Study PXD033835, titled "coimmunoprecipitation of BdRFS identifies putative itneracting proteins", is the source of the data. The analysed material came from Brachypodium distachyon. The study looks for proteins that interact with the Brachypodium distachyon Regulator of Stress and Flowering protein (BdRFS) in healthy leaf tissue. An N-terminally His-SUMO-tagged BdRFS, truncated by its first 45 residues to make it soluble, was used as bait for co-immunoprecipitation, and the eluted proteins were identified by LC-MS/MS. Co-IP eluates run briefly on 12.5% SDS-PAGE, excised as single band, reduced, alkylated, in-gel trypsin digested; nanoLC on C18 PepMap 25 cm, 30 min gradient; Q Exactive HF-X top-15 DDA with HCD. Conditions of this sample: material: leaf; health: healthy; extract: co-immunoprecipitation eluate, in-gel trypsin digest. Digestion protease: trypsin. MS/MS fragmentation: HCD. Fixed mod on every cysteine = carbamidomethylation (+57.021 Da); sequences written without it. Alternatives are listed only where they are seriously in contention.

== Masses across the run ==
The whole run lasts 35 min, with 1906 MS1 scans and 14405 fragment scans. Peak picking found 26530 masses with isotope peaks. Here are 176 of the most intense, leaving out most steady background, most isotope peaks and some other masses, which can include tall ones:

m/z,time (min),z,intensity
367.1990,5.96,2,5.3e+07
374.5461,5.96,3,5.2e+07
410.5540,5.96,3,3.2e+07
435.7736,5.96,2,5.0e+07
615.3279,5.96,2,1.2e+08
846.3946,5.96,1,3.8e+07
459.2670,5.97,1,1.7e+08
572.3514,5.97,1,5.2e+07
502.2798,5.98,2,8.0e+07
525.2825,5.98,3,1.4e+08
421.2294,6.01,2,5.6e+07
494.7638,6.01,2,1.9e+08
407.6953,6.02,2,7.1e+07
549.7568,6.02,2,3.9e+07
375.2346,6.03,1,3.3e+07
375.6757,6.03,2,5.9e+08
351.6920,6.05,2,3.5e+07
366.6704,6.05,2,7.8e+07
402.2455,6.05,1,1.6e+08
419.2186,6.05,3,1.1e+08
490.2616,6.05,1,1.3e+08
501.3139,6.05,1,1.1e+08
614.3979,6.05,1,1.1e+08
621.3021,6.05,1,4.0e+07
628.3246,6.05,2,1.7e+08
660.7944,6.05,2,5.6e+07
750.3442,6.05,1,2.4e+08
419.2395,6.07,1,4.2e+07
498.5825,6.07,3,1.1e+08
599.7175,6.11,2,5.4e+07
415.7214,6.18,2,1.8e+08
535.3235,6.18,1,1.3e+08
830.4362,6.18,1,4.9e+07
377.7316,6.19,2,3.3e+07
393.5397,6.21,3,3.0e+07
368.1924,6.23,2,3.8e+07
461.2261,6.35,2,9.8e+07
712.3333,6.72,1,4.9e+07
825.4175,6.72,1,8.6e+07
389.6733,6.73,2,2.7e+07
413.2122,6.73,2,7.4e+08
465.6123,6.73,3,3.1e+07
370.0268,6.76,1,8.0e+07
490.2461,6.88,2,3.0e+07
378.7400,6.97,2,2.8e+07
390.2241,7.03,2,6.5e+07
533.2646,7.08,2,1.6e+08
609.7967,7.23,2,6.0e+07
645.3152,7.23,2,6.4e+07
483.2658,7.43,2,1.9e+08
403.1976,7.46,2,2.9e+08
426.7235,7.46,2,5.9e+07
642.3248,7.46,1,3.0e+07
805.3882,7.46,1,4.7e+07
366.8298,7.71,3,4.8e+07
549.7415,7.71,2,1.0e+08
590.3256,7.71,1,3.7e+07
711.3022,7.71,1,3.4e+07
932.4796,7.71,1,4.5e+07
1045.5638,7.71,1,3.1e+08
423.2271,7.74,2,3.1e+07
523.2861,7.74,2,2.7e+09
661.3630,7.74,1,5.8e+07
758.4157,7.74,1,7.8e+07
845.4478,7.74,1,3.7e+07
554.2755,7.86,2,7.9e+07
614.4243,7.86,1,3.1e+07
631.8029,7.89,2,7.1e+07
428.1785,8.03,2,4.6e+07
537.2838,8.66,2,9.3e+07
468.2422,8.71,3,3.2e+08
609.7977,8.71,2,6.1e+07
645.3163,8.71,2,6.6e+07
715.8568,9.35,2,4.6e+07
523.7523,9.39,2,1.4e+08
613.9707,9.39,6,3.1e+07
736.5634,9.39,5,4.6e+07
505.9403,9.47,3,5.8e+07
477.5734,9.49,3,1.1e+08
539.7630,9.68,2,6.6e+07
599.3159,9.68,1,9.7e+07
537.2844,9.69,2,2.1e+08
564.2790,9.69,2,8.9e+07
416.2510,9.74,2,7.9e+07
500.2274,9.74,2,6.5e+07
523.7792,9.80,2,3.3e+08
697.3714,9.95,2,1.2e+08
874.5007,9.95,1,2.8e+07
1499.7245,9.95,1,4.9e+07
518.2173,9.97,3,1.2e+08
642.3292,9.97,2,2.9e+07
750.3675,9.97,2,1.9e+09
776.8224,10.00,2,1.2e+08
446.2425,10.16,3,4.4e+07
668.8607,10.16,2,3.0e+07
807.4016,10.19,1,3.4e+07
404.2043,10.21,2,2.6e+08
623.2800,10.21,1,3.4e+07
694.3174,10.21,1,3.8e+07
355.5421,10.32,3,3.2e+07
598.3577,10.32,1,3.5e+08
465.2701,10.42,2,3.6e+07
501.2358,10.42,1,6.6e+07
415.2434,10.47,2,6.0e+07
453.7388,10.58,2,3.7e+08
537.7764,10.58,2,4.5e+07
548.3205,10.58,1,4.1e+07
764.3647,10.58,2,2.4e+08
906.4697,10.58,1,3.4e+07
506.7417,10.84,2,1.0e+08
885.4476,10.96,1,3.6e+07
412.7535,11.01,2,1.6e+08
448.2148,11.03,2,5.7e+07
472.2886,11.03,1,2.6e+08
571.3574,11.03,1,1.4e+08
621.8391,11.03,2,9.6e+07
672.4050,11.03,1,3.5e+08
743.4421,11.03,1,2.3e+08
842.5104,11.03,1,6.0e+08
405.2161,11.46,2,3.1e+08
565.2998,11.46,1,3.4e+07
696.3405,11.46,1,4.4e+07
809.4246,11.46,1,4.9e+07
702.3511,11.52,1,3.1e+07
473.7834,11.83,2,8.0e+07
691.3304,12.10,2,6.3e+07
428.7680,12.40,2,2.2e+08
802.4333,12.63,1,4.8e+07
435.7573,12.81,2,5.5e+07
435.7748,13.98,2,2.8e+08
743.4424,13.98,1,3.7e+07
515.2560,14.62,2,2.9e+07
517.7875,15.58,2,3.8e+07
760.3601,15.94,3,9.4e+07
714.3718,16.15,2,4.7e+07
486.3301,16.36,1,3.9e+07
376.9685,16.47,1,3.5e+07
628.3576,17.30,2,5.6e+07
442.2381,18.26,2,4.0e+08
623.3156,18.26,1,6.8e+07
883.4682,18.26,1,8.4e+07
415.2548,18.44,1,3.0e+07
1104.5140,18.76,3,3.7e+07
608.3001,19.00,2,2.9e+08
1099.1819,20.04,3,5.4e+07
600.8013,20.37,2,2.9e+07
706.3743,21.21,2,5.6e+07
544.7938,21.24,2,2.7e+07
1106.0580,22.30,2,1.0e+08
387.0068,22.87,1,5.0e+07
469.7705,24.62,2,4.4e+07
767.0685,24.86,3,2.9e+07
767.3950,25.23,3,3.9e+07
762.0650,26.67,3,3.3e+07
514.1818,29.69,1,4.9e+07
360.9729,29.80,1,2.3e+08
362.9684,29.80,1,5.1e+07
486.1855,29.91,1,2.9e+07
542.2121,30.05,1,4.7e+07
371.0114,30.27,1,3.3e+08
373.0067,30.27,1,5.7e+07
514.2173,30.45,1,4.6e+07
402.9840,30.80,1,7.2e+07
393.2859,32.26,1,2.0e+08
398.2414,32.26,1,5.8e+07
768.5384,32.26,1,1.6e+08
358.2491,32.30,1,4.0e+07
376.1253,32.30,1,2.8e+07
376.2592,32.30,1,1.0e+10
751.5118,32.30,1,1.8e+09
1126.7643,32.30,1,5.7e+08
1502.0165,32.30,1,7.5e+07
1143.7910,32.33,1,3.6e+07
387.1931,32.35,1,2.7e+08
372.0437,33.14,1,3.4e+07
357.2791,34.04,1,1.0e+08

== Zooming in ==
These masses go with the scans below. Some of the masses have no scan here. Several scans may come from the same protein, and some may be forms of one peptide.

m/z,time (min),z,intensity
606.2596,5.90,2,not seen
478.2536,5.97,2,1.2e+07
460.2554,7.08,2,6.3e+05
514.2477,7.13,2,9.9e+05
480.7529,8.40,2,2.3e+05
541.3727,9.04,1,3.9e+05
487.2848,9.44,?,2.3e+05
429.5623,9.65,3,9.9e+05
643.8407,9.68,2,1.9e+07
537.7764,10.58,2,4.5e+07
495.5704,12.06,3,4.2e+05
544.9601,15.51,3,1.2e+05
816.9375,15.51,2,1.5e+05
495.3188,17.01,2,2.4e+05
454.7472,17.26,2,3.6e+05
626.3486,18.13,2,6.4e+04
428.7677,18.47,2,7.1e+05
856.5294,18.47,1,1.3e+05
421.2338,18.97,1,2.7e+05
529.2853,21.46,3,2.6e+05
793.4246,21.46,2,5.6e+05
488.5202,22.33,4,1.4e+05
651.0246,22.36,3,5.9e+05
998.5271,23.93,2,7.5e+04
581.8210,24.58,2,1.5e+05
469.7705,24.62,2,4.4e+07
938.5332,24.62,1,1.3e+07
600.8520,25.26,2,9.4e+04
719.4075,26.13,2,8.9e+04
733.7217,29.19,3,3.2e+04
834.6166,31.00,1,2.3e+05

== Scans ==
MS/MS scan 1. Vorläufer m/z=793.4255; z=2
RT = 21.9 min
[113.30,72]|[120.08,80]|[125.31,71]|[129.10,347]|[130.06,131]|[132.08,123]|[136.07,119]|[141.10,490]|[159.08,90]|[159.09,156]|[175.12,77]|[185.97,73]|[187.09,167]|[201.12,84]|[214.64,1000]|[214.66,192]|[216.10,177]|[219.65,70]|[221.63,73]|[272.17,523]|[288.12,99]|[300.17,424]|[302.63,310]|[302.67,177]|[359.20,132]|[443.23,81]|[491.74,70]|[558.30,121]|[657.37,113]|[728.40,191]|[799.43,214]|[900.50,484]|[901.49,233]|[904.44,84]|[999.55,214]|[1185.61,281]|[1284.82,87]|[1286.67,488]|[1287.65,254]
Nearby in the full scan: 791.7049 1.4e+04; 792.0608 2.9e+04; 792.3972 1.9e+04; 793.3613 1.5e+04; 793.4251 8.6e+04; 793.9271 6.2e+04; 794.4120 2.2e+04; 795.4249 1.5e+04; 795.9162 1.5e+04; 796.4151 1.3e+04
Fragment ions:
175.12 y1 +R
272.17 y2 +P
359.20 y3 +S
558.30 y5 +QA
657.37 y6 +V
728.40 y7 +A
799.43 y8 +A
900.50 y9 +T
999.55 y10 +V
1185.61 y12 +GE
1286.67 y13 +T
300.17 b2 +LW
159.08 internal-TG
201.12 internal-VT
288.12 internal-TGE
159.09 imm. W
Suggested sequence: LWTGEVTAAVQASPR
Posterior probability: 99%
Also possible: none in contention
Source protein: Uncharacterized protein (LOC100827723, I1IQE0)

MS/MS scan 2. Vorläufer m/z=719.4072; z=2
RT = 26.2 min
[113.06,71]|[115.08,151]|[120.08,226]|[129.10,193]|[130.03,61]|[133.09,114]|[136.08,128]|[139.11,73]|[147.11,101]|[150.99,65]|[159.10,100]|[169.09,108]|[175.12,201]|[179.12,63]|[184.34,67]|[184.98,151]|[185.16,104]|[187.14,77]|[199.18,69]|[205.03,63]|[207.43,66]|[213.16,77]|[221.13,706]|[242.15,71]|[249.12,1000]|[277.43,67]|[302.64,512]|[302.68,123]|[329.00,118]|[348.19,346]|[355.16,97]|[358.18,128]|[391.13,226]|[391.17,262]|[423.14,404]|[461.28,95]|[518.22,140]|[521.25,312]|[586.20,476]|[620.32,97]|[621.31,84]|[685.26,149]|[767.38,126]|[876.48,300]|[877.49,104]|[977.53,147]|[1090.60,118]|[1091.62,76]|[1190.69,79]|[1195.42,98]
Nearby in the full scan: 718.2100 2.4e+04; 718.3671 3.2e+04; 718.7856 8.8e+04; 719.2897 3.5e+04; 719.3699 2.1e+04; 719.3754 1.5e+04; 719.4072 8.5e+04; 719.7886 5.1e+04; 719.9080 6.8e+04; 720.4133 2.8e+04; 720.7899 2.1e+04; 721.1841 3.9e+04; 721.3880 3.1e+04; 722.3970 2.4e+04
Fragment ions:
147.11 y1 +K
876.48 y7
977.53 y8 +T
1090.60 y9 +L
249.12 b2 +TF
348.19 b3 +V
461.28 b4 +L
129.10 y1-H2O
221.13 a2
518.22 internal-PEQY
120.08 imm. F
136.08 imm. Y
Suggested sequence: TFVLTPEQYIVK
Posterior probability: 90%
Also possible: none in contention
Source protein: Peptidase A1 domain-containing protein (LOC100839510, I1HM56)

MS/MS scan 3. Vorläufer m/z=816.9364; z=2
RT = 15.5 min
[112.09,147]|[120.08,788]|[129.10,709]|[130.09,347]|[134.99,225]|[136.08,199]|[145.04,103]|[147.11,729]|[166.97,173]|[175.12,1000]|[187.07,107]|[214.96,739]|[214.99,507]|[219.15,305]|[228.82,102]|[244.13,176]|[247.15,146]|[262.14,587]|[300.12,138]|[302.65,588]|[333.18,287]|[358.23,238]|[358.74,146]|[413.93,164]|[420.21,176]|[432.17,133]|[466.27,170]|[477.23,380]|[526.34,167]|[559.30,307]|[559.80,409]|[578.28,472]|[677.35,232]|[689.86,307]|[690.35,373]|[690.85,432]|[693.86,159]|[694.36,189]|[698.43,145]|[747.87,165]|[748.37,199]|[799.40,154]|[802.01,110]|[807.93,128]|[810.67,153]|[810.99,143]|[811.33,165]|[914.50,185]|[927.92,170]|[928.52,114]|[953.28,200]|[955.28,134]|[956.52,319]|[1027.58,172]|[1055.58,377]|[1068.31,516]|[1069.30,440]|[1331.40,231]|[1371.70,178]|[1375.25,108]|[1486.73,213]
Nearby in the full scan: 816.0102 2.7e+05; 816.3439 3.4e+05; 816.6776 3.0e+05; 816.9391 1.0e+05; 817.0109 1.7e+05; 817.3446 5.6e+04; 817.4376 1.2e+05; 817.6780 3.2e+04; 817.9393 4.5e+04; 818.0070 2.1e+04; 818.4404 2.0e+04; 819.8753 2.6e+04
Fragment ions:
147.11 y1 +K
262.14 y2 +D
333.18 y3 +A
420.21 y4 +S
477.23 y5 +G
578.28 y6 +T
677.35 y7 +V
693.86 y13++
247.15 b2 +FV
956.52 b8
1055.58 b9 +V
1486.73 b14
129.10 y1-H2O
130.09 y1-NH3
244.13 y2-H2O
219.15 a2
928.52 a8
807.93 precursor-H2O++
112.09 imm. R-NH3
120.08 imm. F
694.36 y13++ 13C
Suggested sequence: FVPRDELVVTGSADK
Posterior probability: 99%
Also possible: none in contention
Source protein: Pre-mRNA-processing factor 19 (LOC100829617, I1I4J3)

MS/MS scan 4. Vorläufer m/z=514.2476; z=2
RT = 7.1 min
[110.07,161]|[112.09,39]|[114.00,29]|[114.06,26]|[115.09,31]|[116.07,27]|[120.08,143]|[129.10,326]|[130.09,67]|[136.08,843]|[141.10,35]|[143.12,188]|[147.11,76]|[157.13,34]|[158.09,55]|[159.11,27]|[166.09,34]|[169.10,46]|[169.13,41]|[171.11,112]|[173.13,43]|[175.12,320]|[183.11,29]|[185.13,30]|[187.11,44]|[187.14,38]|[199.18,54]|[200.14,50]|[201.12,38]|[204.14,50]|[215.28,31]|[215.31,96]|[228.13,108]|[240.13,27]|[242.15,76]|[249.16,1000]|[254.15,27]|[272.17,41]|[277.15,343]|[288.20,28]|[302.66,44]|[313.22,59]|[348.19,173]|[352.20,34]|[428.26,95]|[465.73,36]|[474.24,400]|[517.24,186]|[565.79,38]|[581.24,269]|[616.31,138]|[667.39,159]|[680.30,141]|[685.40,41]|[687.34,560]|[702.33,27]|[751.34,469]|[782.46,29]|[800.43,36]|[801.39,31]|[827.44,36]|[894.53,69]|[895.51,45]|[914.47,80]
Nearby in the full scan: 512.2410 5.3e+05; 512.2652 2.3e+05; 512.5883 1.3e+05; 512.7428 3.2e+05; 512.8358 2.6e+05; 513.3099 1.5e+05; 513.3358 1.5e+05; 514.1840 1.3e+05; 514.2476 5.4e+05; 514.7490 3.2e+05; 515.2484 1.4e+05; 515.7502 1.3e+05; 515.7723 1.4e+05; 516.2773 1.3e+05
Fragment ions:
175.12 y1 +R
581.24 y5
680.30 y6 +V
751.34 y7 +A
277.15 b2 +YI
348.19 b3 +A
158.09 y1-NH3
517.24 y5-CH4SO
616.31 y6-CH4SO
687.34 y7-CH4SO
800.43 y8-CH4SO
249.16 a2
143.12 internal-AV-CO
157.13 internal-IA-CO
171.11 internal-AV
185.13 internal-IA
228.13 internal-AVG
112.09 imm. R-NH3
136.08 imm. Y
Suggested sequence: YIAVGSM[Oxidation]DR
Posterior probability: 95%
Also possible: none in contention
Source protein: Pre-mRNA-processing factor 19 (LOC100829617, I1I4J3)

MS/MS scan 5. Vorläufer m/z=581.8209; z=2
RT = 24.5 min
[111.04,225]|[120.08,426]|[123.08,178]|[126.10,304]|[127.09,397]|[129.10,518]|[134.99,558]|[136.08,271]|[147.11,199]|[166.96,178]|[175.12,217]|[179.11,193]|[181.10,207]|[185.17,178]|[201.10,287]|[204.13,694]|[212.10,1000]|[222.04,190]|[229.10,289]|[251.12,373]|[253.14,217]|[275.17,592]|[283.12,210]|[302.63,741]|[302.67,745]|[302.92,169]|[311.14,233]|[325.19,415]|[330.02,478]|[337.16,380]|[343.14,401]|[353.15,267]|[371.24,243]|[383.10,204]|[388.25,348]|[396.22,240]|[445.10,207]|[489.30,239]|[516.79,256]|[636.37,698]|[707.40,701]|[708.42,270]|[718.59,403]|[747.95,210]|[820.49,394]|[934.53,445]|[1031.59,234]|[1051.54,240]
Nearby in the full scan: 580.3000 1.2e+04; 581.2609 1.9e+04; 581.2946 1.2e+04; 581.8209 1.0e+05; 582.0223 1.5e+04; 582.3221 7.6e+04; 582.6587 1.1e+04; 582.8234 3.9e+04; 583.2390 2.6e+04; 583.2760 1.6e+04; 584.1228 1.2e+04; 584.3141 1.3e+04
Fragment ions:
147.11 y1 +K
204.13 y2 +G
275.17 y3 +A
388.25 y4 +I
489.30 y5 +T
636.37 y6 +F
707.40 y7 +A
820.49 y8 +L
934.53 y9 +N
1031.59 y10 +P
229.10 b2 +MP
343.14 b3 +N
129.10 y1-H2O
201.10 a2
325.19 internal-PNL
396.22 internal-PNLA
120.08 imm. F
Suggested sequence: MPNLAFTIAGK
Posterior probability: 99%
Also possible: none in contention
Source protein: Peptidase A1 domain-containing protein (LOC100839510, I1HM56)

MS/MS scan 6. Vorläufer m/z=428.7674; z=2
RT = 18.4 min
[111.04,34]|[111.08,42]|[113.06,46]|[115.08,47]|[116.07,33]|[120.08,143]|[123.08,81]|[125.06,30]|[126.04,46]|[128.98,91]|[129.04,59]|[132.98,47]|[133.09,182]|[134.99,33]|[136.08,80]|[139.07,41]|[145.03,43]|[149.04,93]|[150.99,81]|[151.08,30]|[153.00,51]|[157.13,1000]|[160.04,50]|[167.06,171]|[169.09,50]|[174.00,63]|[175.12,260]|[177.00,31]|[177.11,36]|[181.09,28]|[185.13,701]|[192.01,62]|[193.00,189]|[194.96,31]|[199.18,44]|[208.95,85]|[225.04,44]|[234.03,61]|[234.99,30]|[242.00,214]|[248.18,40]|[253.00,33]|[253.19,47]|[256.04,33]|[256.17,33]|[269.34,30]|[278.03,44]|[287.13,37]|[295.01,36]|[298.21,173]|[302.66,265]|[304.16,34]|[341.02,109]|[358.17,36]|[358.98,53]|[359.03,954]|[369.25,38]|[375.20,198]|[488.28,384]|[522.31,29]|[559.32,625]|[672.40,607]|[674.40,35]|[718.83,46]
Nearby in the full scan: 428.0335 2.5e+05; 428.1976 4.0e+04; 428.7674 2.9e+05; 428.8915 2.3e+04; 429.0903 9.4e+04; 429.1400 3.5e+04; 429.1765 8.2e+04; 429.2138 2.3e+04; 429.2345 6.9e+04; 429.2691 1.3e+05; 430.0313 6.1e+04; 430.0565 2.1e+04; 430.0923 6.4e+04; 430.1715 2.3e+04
Fragment ions:
175.12 y1 +R
304.16 y2 +E
375.20 y3 +A
488.28 y4 +L
559.32 y5 +A
672.40 y6 +L
185.13 b2 +AL
298.21 b3 +L
369.25 b4 +A
287.13 y2-NH3
358.17 y3-NH3
157.13 a2
256.17 internal-ALA
Suggested sequence: ALLALAER
Posterior probability: 99%
Also possible: none in contention
Source protein: Pre-mRNA-processing factor 19 (LOC100829617, I1I4J3)

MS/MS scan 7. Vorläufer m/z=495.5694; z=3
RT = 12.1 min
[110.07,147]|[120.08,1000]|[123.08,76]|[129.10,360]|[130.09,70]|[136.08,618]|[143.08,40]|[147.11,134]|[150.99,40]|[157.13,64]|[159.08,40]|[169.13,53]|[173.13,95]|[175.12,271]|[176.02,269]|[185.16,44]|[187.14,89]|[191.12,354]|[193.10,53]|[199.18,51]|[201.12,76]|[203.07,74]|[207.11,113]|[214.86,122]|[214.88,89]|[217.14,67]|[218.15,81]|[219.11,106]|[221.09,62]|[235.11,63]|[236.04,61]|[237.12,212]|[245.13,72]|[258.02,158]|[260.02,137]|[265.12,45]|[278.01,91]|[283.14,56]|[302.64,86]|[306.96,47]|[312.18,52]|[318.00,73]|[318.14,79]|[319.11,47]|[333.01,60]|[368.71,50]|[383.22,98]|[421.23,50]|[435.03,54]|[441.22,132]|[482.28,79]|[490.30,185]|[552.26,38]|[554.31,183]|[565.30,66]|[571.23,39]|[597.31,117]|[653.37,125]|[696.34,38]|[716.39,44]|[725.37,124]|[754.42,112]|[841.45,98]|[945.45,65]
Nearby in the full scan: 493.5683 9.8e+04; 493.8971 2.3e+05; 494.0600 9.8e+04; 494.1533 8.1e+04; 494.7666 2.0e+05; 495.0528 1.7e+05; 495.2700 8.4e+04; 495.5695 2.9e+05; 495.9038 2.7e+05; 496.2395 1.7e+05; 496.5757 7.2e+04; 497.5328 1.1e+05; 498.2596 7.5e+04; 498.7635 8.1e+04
Fragment ions: -
Suggested sequence: unknown
Some peaks fit a peptide that may have been co-isolated: FSTVIHER (2+, m/z 494.77): y1 175.12, b2 235.11, y3 441.22, y4 554.31, y5 653.37, y6 754.42, y7 841.45

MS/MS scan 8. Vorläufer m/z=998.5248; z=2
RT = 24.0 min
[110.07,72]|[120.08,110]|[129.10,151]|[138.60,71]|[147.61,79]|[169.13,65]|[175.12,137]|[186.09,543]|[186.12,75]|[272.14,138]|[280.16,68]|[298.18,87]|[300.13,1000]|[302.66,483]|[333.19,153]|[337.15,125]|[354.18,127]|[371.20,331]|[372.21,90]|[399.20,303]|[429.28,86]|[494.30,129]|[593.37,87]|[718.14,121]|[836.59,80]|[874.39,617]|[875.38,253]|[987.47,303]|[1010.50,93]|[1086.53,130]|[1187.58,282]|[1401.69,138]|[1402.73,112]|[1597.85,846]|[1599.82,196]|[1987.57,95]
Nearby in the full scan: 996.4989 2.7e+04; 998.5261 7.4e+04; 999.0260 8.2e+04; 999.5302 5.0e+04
Fragment ions:
175.12 y1 +R
333.19 y3 +AS
874.39 y8
987.47 y9 +I
1086.53 y10 +V
1187.58 y11 +T
1597.85 y15
186.09 b2 +AN
300.13 b3 +N
399.20 b4 +V
272.14 a3
371.20 a4
280.16 internal-PVT-H2O
298.18 internal-PVT
Suggested sequence: ANNVPVTLTVIPEEADASR
Posterior probability: 99%
Also possible: none in contention
Source protein: PDZ domain-containing protein (LOC100822885, A0A0Q3EMK4)

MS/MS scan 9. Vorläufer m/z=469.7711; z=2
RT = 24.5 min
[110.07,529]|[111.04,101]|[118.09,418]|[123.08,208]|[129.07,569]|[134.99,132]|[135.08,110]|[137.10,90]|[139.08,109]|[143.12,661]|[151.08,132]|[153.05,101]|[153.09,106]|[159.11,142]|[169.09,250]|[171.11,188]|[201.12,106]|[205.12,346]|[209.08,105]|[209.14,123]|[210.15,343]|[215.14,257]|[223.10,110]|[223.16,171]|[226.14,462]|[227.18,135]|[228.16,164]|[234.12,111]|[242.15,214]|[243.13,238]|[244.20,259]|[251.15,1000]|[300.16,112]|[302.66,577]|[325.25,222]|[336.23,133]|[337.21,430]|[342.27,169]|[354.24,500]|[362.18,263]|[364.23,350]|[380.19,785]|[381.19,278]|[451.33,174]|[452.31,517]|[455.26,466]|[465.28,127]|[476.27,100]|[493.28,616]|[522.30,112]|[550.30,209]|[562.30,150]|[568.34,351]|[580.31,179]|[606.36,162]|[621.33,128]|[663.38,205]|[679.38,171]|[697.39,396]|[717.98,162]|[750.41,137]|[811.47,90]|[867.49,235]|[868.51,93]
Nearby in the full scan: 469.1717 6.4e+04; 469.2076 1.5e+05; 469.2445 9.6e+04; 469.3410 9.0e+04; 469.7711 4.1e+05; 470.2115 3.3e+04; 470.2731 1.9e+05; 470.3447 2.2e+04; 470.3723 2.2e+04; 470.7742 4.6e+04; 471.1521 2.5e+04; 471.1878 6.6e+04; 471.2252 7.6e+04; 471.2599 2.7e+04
Fragment ions:
118.09 y1 +V
205.12 y2 +S
455.26 y4 +HL
568.34 y5 +L
697.39 y6 +E
867.49 y8 +GL
129.07 b2 +AG
242.15 b3 +L
621.33 b6 +ELH
679.38 y6-H2O
300.16 internal-GLE
362.18 internal-ELH-H2O
364.23 internal-LHL
380.19 internal-ELH
493.28 internal-LELH
110.07 imm. H
Suggested sequence: AGLELHLSV
Posterior probability: 99%
Also possible: none in contention
Source protein: Uncharacterized protein (LOC100827723, I1IQE0)

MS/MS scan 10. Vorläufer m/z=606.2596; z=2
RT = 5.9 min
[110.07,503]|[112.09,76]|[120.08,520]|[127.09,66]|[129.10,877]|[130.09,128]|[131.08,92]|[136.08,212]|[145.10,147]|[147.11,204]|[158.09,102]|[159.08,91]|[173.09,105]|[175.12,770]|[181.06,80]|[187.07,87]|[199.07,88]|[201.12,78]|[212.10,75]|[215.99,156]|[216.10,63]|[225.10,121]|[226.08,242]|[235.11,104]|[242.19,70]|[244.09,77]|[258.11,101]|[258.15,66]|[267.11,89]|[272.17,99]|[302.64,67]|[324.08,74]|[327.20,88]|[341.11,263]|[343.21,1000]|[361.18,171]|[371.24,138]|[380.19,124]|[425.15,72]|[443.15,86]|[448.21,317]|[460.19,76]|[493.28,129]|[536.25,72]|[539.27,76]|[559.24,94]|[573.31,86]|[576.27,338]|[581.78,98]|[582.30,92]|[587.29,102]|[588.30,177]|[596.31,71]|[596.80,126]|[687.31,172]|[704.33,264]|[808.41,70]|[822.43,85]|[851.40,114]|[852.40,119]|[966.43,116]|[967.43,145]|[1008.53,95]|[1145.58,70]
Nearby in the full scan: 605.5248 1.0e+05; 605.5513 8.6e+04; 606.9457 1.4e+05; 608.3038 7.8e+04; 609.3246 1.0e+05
Fragment ions:
175.12 y1 +R
361.18 y3 +GE
448.21 y4 +S
576.27 y5 +Q
704.33 y6 +Q
851.40 y7 +F
966.43 y8 +D
244.09 b2 +EN
158.09 y1-NH3
559.24 y5-NH3
687.31 y6-NH3
226.08 b2-H2O
341.11 b3-H2O
216.10 a2
112.09 imm. R-NH3
120.08 imm. F
852.40 y7 13C
967.43 y8 13C
Suggested sequence: ENDFQQSGER isolated at M+2
Posterior probability: 90%
Also possible: none in contention
Source protein: Catalase (LOC100846426, I1HWC4)

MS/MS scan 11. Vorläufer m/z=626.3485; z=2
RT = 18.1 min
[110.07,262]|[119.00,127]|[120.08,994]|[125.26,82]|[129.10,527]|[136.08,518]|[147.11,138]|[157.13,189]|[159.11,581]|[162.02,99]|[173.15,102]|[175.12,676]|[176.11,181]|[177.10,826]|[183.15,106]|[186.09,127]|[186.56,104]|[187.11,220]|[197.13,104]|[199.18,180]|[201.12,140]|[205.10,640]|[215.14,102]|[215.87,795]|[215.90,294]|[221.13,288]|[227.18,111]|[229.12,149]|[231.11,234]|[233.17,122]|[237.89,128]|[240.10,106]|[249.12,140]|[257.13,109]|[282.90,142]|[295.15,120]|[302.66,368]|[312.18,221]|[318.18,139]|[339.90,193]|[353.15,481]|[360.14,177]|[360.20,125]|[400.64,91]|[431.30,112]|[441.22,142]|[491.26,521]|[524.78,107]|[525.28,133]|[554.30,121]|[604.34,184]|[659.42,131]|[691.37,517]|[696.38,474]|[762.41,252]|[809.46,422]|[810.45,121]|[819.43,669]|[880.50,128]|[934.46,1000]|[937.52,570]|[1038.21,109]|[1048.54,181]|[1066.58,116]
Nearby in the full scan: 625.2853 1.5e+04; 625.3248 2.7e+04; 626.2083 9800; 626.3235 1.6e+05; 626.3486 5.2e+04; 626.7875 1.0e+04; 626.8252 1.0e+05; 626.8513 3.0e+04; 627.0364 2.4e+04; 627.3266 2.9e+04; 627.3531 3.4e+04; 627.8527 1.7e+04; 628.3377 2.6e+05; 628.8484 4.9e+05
Fragment ions:
175.12 y1 +R
312.18 y2 +H
441.22 y3 +E
554.30 y4 +I
696.38 y6 +AA
809.46 y7 +I
880.50 y8 +A
937.52 y9 +G
187.11 b2 +SV
295.15 y2-NH3
1048.54 y10-NH3
524.78 y10-NH3++
159.11 a2
257.13 internal-QGA
110.07 imm. H
525.28 y10-NH3++ 13C
Suggested sequence: SVQGAIAAIEHR
Posterior probability: 99%
Also possible: none in contention
Source protein: GMP synthase [glutamine-hydrolyzing] (LOC100831654, I1I2T4)

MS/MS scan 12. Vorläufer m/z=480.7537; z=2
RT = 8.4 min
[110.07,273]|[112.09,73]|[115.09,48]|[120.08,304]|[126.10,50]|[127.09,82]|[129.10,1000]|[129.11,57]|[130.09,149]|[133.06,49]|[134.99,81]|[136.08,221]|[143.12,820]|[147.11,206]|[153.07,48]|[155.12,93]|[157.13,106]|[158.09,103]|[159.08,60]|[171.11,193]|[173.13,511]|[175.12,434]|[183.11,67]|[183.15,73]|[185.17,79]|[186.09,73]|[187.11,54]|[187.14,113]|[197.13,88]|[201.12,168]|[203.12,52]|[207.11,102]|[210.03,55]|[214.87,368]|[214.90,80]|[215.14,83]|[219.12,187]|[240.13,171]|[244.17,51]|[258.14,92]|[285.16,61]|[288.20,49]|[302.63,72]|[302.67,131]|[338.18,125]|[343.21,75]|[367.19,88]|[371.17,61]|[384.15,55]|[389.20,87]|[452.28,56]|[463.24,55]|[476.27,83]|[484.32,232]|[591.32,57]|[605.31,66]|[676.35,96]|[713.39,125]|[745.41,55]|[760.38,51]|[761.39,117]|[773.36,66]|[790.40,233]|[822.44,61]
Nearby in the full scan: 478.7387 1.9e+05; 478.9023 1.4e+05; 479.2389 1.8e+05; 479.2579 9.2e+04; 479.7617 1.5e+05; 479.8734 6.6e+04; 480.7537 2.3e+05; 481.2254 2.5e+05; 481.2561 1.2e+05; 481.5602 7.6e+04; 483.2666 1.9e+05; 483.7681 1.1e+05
Fragment ions:
147.11 y1 +K
476.27 y4 +SLE
605.31 y5 +E
676.35 y6 +A
790.40 y7 +N
171.11 b2 +GI
285.16 b3 +N
129.10 y1-H2O
130.09 y1-NH3
258.14 y2-H2O
773.36 y7-NH3
338.18 b4-H2O
143.12 a2
Suggested sequence: GINAESLEK
Posterior probability: 90%
Also possible: none in contention
Source protein: Signal recognition particle subunit SRP72 (LOC100832940, I1HU48)

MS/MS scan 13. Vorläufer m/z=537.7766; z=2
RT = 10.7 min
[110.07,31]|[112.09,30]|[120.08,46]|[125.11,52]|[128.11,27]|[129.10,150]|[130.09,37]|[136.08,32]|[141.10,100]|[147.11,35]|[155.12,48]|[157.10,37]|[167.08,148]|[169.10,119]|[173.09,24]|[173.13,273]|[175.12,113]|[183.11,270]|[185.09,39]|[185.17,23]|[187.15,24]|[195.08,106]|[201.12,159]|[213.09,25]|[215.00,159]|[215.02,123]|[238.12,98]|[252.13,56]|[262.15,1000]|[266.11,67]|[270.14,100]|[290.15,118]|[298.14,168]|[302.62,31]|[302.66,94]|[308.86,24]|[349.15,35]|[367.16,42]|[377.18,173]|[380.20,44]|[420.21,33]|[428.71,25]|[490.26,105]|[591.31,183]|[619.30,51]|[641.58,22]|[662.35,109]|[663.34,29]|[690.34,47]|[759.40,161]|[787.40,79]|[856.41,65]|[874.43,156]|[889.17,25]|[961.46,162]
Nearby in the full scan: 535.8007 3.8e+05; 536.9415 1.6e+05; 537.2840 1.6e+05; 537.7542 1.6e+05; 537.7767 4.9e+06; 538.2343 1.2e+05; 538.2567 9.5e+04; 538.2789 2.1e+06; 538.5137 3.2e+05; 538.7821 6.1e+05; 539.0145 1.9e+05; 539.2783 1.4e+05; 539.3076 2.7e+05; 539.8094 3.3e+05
Fragment ions: -
Suggested sequence: unidentified

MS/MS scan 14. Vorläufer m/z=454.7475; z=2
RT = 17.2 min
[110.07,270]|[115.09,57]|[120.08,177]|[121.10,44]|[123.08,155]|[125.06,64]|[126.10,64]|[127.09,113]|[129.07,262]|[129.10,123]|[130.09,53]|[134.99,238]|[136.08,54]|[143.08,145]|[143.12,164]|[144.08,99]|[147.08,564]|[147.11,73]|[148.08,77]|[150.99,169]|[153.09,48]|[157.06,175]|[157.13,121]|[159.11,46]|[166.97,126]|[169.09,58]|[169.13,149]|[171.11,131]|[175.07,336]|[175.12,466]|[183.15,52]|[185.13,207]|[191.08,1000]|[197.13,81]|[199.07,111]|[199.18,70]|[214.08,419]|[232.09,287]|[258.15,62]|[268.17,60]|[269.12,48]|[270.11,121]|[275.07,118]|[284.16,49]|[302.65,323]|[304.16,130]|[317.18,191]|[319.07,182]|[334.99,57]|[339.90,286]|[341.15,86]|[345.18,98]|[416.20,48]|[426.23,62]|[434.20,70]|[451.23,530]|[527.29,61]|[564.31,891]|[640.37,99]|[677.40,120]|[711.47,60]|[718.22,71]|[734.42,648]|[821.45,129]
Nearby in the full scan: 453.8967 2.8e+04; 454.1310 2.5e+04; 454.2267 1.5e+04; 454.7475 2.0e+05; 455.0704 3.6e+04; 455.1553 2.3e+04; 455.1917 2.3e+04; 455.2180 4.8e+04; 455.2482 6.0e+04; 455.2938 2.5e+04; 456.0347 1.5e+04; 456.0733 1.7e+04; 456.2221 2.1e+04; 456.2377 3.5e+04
Fragment ions:
175.12 y1 +R
304.16 y2 +E
451.23 y3 +F
564.31 y4 +L
677.40 y5 +L
734.42 y6 +G
821.45 y7 +S
175.07 b2 +SS
232.09 b3 +G
345.18 b4 +L
434.20 y3-NH3
157.06 b2-H2O
214.08 b3-H2O
147.08 a2
317.18 a4
143.12 internal-GL-CO
171.11 internal-GL
258.15 internal-SGL
120.08 imm. F
Suggested sequence: SSGLLFER
Posterior probability: 99%
Also possible: none in contention
Source protein: Pre-mRNA-processing factor 19 (LOC100829617, I1I4J3)

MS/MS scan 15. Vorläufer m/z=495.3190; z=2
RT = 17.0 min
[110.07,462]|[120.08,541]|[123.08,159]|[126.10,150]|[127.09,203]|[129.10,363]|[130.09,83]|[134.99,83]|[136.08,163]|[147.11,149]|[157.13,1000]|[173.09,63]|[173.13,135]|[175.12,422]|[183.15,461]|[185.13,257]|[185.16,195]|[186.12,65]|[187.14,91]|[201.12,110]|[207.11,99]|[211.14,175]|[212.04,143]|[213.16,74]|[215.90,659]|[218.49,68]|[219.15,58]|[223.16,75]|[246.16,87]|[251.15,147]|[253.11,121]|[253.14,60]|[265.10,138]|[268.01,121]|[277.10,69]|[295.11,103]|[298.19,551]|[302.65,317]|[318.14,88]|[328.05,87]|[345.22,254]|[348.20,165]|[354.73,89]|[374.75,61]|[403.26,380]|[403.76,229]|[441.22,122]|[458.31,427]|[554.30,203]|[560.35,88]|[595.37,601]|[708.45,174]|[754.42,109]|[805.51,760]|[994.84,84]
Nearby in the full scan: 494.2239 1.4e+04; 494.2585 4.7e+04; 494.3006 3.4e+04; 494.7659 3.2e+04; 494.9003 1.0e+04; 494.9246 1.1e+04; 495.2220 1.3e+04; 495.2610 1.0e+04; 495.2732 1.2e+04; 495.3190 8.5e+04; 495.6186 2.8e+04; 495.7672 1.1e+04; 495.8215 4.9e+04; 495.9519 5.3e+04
Fragment ions:
175.12 y1 +R
246.16 y2 +A
345.22 y3 +V
458.31 y4 +L
595.37 y5 +H
298.19 y5++
708.45 y6 +L
354.73 y6++
805.51 y7 +P
403.26 y7++
185.13 b2 +AL
157.13 a2
183.15 internal-LP-CO
185.16 internal-LV-CO
211.14 internal-LP
213.16 internal-LV
223.16 internal-LH-CO
251.15 internal-LH
348.20 internal-PLH
560.35 internal-PLHLV
110.07 imm. H
Suggested sequence: ALPLHLVAR
Posterior probability: 99%
Also possible: none in contention
Source protein: PORR domain-containing protein (LOC100845361, I1GQ08)

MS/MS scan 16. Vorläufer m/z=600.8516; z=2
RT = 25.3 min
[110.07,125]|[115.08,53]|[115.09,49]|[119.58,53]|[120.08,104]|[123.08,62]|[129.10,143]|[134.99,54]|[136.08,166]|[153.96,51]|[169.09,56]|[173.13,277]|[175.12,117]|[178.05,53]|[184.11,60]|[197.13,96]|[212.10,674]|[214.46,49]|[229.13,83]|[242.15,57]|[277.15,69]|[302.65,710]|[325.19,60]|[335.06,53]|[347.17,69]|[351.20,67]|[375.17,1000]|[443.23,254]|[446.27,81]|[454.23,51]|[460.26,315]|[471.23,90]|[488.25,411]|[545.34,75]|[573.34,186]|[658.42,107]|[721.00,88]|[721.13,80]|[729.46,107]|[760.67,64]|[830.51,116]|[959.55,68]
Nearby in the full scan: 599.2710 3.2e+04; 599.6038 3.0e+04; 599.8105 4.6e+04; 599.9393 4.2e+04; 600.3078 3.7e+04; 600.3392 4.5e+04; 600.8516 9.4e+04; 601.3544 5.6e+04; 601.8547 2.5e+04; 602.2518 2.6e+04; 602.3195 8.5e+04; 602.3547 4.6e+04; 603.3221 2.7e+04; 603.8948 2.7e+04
Fragment ions: -
Suggested sequence: unknown

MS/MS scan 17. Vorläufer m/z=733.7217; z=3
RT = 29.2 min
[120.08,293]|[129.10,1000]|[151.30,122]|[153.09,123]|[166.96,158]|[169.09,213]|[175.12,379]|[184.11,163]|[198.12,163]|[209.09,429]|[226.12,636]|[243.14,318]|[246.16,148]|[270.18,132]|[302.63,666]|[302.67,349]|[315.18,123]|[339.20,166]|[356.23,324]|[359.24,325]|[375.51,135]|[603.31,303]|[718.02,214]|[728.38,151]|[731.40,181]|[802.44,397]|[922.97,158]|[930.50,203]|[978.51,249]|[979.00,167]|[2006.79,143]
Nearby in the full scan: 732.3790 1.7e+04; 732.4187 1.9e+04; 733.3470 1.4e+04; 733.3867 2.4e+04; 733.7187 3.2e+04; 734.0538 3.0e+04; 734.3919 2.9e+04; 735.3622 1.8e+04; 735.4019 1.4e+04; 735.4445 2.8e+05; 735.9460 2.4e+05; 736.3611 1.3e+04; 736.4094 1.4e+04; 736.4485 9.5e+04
Fragment ions: -
Suggested sequence: not identified

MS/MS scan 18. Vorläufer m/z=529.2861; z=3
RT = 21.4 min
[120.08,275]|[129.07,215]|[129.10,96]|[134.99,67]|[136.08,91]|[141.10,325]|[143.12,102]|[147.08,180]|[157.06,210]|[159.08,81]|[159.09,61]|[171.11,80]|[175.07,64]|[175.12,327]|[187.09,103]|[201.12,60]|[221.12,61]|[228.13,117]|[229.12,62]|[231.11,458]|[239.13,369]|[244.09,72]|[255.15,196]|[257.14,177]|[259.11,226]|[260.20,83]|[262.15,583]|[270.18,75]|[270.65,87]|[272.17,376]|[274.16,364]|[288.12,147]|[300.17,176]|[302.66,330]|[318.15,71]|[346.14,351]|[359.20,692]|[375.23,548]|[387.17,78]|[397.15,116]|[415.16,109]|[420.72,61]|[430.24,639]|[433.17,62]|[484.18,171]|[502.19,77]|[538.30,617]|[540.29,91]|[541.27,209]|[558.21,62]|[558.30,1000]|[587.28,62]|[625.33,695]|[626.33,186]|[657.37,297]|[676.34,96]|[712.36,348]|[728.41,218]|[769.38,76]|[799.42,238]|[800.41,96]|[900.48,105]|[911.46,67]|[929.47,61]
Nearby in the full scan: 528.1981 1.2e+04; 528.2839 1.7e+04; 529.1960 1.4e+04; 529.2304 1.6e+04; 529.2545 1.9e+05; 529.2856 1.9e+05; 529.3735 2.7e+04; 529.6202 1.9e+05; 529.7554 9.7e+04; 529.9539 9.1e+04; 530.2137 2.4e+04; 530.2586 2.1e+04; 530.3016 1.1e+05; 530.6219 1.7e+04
Same neutral mass as scan 1, in a different charge state. The peaks in common include that scan's b2, y1, y2, y3, y5, y6, y7 and y9.
Fragment ions:
175.12 y1 +R
272.17 y2 +P
359.20 y3 +S
430.24 y4 +A
558.30 y5 +Q
657.37 y6 +V
728.41 y7 +A
900.48 y9 +TA
300.17 b2 +LW
587.28 b5 +TGE
929.47 b9
255.15 y2-NH3
540.29 y5-H2O
541.27 y5-NH3
270.65 y5-H2O++
769.38 b7-H2O
911.46 b9-H2O
288.12 internal-TGE
159.09 imm. W
Suggested sequence: LWTGEVTAAVQASPR
Posterior probability: 99%
Also possible: none in contention
Source protein: Uncharacterized protein (LOC100827723, I1IQE0)

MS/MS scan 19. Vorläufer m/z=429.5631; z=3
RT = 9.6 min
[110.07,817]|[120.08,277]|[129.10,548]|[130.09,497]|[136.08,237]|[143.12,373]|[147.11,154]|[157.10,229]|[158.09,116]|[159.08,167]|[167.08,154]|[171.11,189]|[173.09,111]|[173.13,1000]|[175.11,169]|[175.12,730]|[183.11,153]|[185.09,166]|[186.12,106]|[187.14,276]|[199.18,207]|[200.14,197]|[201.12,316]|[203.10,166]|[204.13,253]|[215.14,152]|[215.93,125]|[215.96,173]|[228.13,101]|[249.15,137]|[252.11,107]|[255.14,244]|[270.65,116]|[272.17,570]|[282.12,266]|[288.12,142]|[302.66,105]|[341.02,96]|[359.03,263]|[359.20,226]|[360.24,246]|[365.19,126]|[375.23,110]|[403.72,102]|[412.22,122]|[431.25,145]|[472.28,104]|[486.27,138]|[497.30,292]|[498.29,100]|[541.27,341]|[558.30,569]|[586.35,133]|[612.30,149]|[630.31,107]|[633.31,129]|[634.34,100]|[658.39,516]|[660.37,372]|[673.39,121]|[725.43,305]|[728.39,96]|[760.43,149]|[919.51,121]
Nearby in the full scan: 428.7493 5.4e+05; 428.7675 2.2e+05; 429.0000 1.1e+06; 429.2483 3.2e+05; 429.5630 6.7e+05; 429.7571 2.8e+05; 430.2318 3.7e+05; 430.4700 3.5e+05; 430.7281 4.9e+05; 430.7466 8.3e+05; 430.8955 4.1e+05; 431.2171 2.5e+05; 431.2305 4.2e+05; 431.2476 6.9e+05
Against scan 1, this peptide measures about 299.17 Da lighter. Recurring here: that scan's y1, y2, y3 and y5.
Fragment ions:
175.12 y1 +R
272.17 y2 +P
359.20 y3 +S
558.30 y5 +QA
159.08 b2 +TG
288.12 b3 +E
630.31 b7
158.09 y1-NH3
255.14 y2-NH3
412.22 y4-H2O
270.65 y5-H2O++
541.27 b6-H2O
612.30 b7-H2O
Suggested sequence: TGEVTAAVQASPR
Posterior probability: 99%
Also possible: none in contention
Source protein: Uncharacterized protein (LOC100827723, I1IQE0)

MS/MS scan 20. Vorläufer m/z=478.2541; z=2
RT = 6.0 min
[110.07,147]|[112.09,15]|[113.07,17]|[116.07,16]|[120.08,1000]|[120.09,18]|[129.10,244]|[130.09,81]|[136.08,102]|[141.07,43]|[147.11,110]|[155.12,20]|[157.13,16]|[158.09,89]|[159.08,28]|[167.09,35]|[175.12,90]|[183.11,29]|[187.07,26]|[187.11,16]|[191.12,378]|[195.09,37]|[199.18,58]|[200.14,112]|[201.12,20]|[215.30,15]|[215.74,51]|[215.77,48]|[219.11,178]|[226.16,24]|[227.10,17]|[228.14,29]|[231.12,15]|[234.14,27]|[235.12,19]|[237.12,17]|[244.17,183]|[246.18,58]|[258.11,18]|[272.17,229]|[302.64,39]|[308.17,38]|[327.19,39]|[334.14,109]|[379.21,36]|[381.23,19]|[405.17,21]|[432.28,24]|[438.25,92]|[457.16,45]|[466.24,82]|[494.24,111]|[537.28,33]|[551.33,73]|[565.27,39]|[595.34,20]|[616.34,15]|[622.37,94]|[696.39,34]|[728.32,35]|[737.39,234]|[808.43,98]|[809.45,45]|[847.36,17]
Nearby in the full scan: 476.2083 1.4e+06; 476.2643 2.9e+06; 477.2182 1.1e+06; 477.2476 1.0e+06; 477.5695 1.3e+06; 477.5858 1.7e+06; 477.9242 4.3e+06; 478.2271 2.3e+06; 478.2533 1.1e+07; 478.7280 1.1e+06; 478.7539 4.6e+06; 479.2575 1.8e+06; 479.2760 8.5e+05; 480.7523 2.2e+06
Fragment ions:
147.11 y1 +K
244.17 y2 +P
381.23 y3 +H
438.25 y4 +G
551.33 y5 +L
622.37 y6 +A
737.39 y7 +D
808.43 y8 +A
219.11 b2 +FA
334.14 b3 +D
405.17 b4 +A
129.10 y1-H2O
130.09 y1-NH3
226.16 y2-H2O
191.12 a2
159.08 internal-AD-CO
167.09 internal-GH-CO
187.07 internal-AD
195.09 internal-GH
235.12 internal-HP
258.11 internal-ADA
308.17 internal-LGH
379.21 internal-ALGH
110.07 imm. H
120.08 imm. F
Suggested sequence: FADALGHPK
Posterior probability: 99%
Also possible: none in contention
Source protein: Catalase (LOC100846426, I1HWC4)

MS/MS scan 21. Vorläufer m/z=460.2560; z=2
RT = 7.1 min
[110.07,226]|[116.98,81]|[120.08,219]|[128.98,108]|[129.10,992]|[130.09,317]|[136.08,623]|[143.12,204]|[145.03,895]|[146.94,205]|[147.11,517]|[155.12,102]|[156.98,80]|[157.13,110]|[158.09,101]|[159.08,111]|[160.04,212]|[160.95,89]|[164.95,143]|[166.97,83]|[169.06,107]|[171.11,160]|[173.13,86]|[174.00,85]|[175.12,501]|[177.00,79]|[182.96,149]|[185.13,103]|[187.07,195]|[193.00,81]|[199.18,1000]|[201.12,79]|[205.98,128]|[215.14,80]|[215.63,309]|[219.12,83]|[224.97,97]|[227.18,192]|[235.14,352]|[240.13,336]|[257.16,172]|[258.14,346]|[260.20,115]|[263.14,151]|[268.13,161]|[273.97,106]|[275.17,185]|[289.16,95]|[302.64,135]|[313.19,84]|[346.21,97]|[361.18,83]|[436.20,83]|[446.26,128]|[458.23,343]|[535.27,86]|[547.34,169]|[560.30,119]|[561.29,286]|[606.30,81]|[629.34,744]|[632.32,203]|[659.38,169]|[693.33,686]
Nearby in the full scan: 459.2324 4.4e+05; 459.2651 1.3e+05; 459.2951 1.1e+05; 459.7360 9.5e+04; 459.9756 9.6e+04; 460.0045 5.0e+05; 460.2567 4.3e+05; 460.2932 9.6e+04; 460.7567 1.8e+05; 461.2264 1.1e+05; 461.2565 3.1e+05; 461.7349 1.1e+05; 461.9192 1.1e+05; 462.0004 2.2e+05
Fragment ions: -
Suggested sequence: none found

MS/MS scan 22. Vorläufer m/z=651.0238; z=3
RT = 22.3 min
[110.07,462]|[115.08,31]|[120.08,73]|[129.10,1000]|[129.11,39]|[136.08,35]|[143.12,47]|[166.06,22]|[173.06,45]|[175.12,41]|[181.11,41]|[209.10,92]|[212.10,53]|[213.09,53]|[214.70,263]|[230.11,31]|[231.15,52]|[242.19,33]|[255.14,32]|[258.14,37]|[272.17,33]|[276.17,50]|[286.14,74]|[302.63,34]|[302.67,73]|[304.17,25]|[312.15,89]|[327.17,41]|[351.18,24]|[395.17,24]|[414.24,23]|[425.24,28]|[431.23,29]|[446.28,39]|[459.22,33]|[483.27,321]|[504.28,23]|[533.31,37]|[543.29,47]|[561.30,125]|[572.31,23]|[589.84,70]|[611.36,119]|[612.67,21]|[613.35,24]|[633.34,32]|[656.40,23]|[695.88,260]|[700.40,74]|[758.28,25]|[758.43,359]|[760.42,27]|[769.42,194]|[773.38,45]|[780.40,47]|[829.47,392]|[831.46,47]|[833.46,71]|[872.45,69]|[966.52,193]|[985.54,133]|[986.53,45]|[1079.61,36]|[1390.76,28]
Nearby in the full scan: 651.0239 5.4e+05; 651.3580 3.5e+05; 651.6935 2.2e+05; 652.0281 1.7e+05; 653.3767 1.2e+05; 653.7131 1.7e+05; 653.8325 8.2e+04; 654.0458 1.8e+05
Fragment ions:
175.12 y1 +R
272.17 y2 +P
483.27 y4 +PN
611.36 y5 +K
758.43 y6 +F
829.47 y7 +A
966.52 y8 +H
1079.61 y9 +I
589.84 y10++ +V
1390.76 y12 +PD
695.88 y12++
769.42 y13++ +F
833.46 y14++ +K
173.06 b2 +DG
286.14 b3 +I
414.24 b4 +K
561.30 b5 +F
773.38 b7 +PD
872.45 b8 +V
985.54 b9 +I
255.14 y2-NH3
760.42 y13-H2O++
543.29 b5-H2O
258.14 a3
533.31 a5
181.11 internal-HA-CO
209.10 internal-HA
212.10 internal-PN
213.09 internal-PD
242.19 internal-IK
276.17 internal-KF
312.15 internal-PDV
425.24 internal-PDVI
446.28 internal-GIKF
459.22 internal-FPDV
633.34 internal-PDVIHA
110.07 imm. H
120.08 imm. F
129.11 imm. R
Suggested sequence: DGIKFPDVIHAFKPNPR
Posterior probability: 99%
Also possible: none in contention
Source protein: Catalase (LOC100846426, I1HWC4)

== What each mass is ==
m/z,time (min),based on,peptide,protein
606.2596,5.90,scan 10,ENDFQQSGER isolated at M+2,Catalase (I1HWC4)
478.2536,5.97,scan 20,FADALGHPK,Catalase (I1HWC4)
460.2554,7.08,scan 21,no label,-
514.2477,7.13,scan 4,YIAVGSM[Oxidation]DR,Pre-mRNA-processing factor 19 (I1I4J3)
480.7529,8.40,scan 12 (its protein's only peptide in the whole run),GINAESLEK,Signal recognition particle subunit SRP72 (I1HU48) (rests on one peptide)
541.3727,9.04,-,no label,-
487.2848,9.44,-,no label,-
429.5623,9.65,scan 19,TGEVTAAVQASPR,Uncharacterized protein (I1IQE0)
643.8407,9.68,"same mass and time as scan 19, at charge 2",TGEVTAAVQASPR,Uncharacterized protein (I1IQE0)
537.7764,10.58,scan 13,no label,-
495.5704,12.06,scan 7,no label,-
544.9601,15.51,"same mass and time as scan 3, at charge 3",FVPRDELVVTGSADK,Pre-mRNA-processing factor 19 (I1I4J3)
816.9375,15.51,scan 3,FVPRDELVVTGSADK,Pre-mRNA-processing factor 19 (I1I4J3)
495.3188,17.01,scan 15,ALPLHLVAR,PORR domain-containing protein (I1GQ08)
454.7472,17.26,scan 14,SSGLLFER,Pre-mRNA-processing factor 19 (I1I4J3)
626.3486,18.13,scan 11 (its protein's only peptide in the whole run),SVQGAIAAIEHR,GMP synthase [glutamine-hydrolyzing] (I1I2T4) (rests on one peptide)
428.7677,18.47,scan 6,ALLALAER,Pre-mRNA-processing factor 19 (I1I4J3)
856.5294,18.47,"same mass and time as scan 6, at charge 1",ALLALAER,Pre-mRNA-processing factor 19 (I1I4J3)
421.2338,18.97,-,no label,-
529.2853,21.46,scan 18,LWTGEVTAAVQASPR,Uncharacterized protein (I1IQE0)
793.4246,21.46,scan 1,LWTGEVTAAVQASPR,Uncharacterized protein (I1IQE0)
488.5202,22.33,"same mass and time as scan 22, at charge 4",DGIKFPDVIHAFKPNPR,Catalase (I1HWC4)
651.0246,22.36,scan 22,DGIKFPDVIHAFKPNPR,Catalase (I1HWC4)
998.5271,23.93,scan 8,ANNVPVTLTVIPEEADASR,PDZ domain-containing protein (A0A0Q3EMK4)
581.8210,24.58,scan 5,MPNLAFTIAGK,Peptidase A1 domain-containing protein (I1HM56)
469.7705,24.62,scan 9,AGLELHLSV,Uncharacterized protein (I1IQE0)
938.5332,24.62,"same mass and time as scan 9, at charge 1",AGLELHLSV,Uncharacterized protein (I1IQE0)
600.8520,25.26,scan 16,no label,-
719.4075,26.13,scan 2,TFVLTPEQYIVK,Peptidase A1 domain-containing protein (I1HM56)
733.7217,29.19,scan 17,no label,-
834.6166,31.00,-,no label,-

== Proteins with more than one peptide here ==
- Scans 1, 9, 18 and 19: 3 peptides of Uncharacterized protein (LOC100827723, I1IQE0). These scans cover residues 194-208 and 213-221 of its 221 residues.
- Scans 2 and 5: 2 peptides of Peptidase A1 domain-containing protein (LOC100839510, I1HM56). These scans cover residues 423-445 of its 498 residues.
- Scans 3, 4, 6 and 14: 4 peptides of Pre-mRNA-processing factor 19 (LOC100829617, I1I4J3). These scans cover residues 18-25, 127-134, 271-285 and 497-505 of its 527 residues.
- Scans 10, 20 and 22: 3 peptides of Catalase (LOC100846426, I1HWC4). These scans cover residues 147-163, 429-438 and 454-462 of its 496 residues.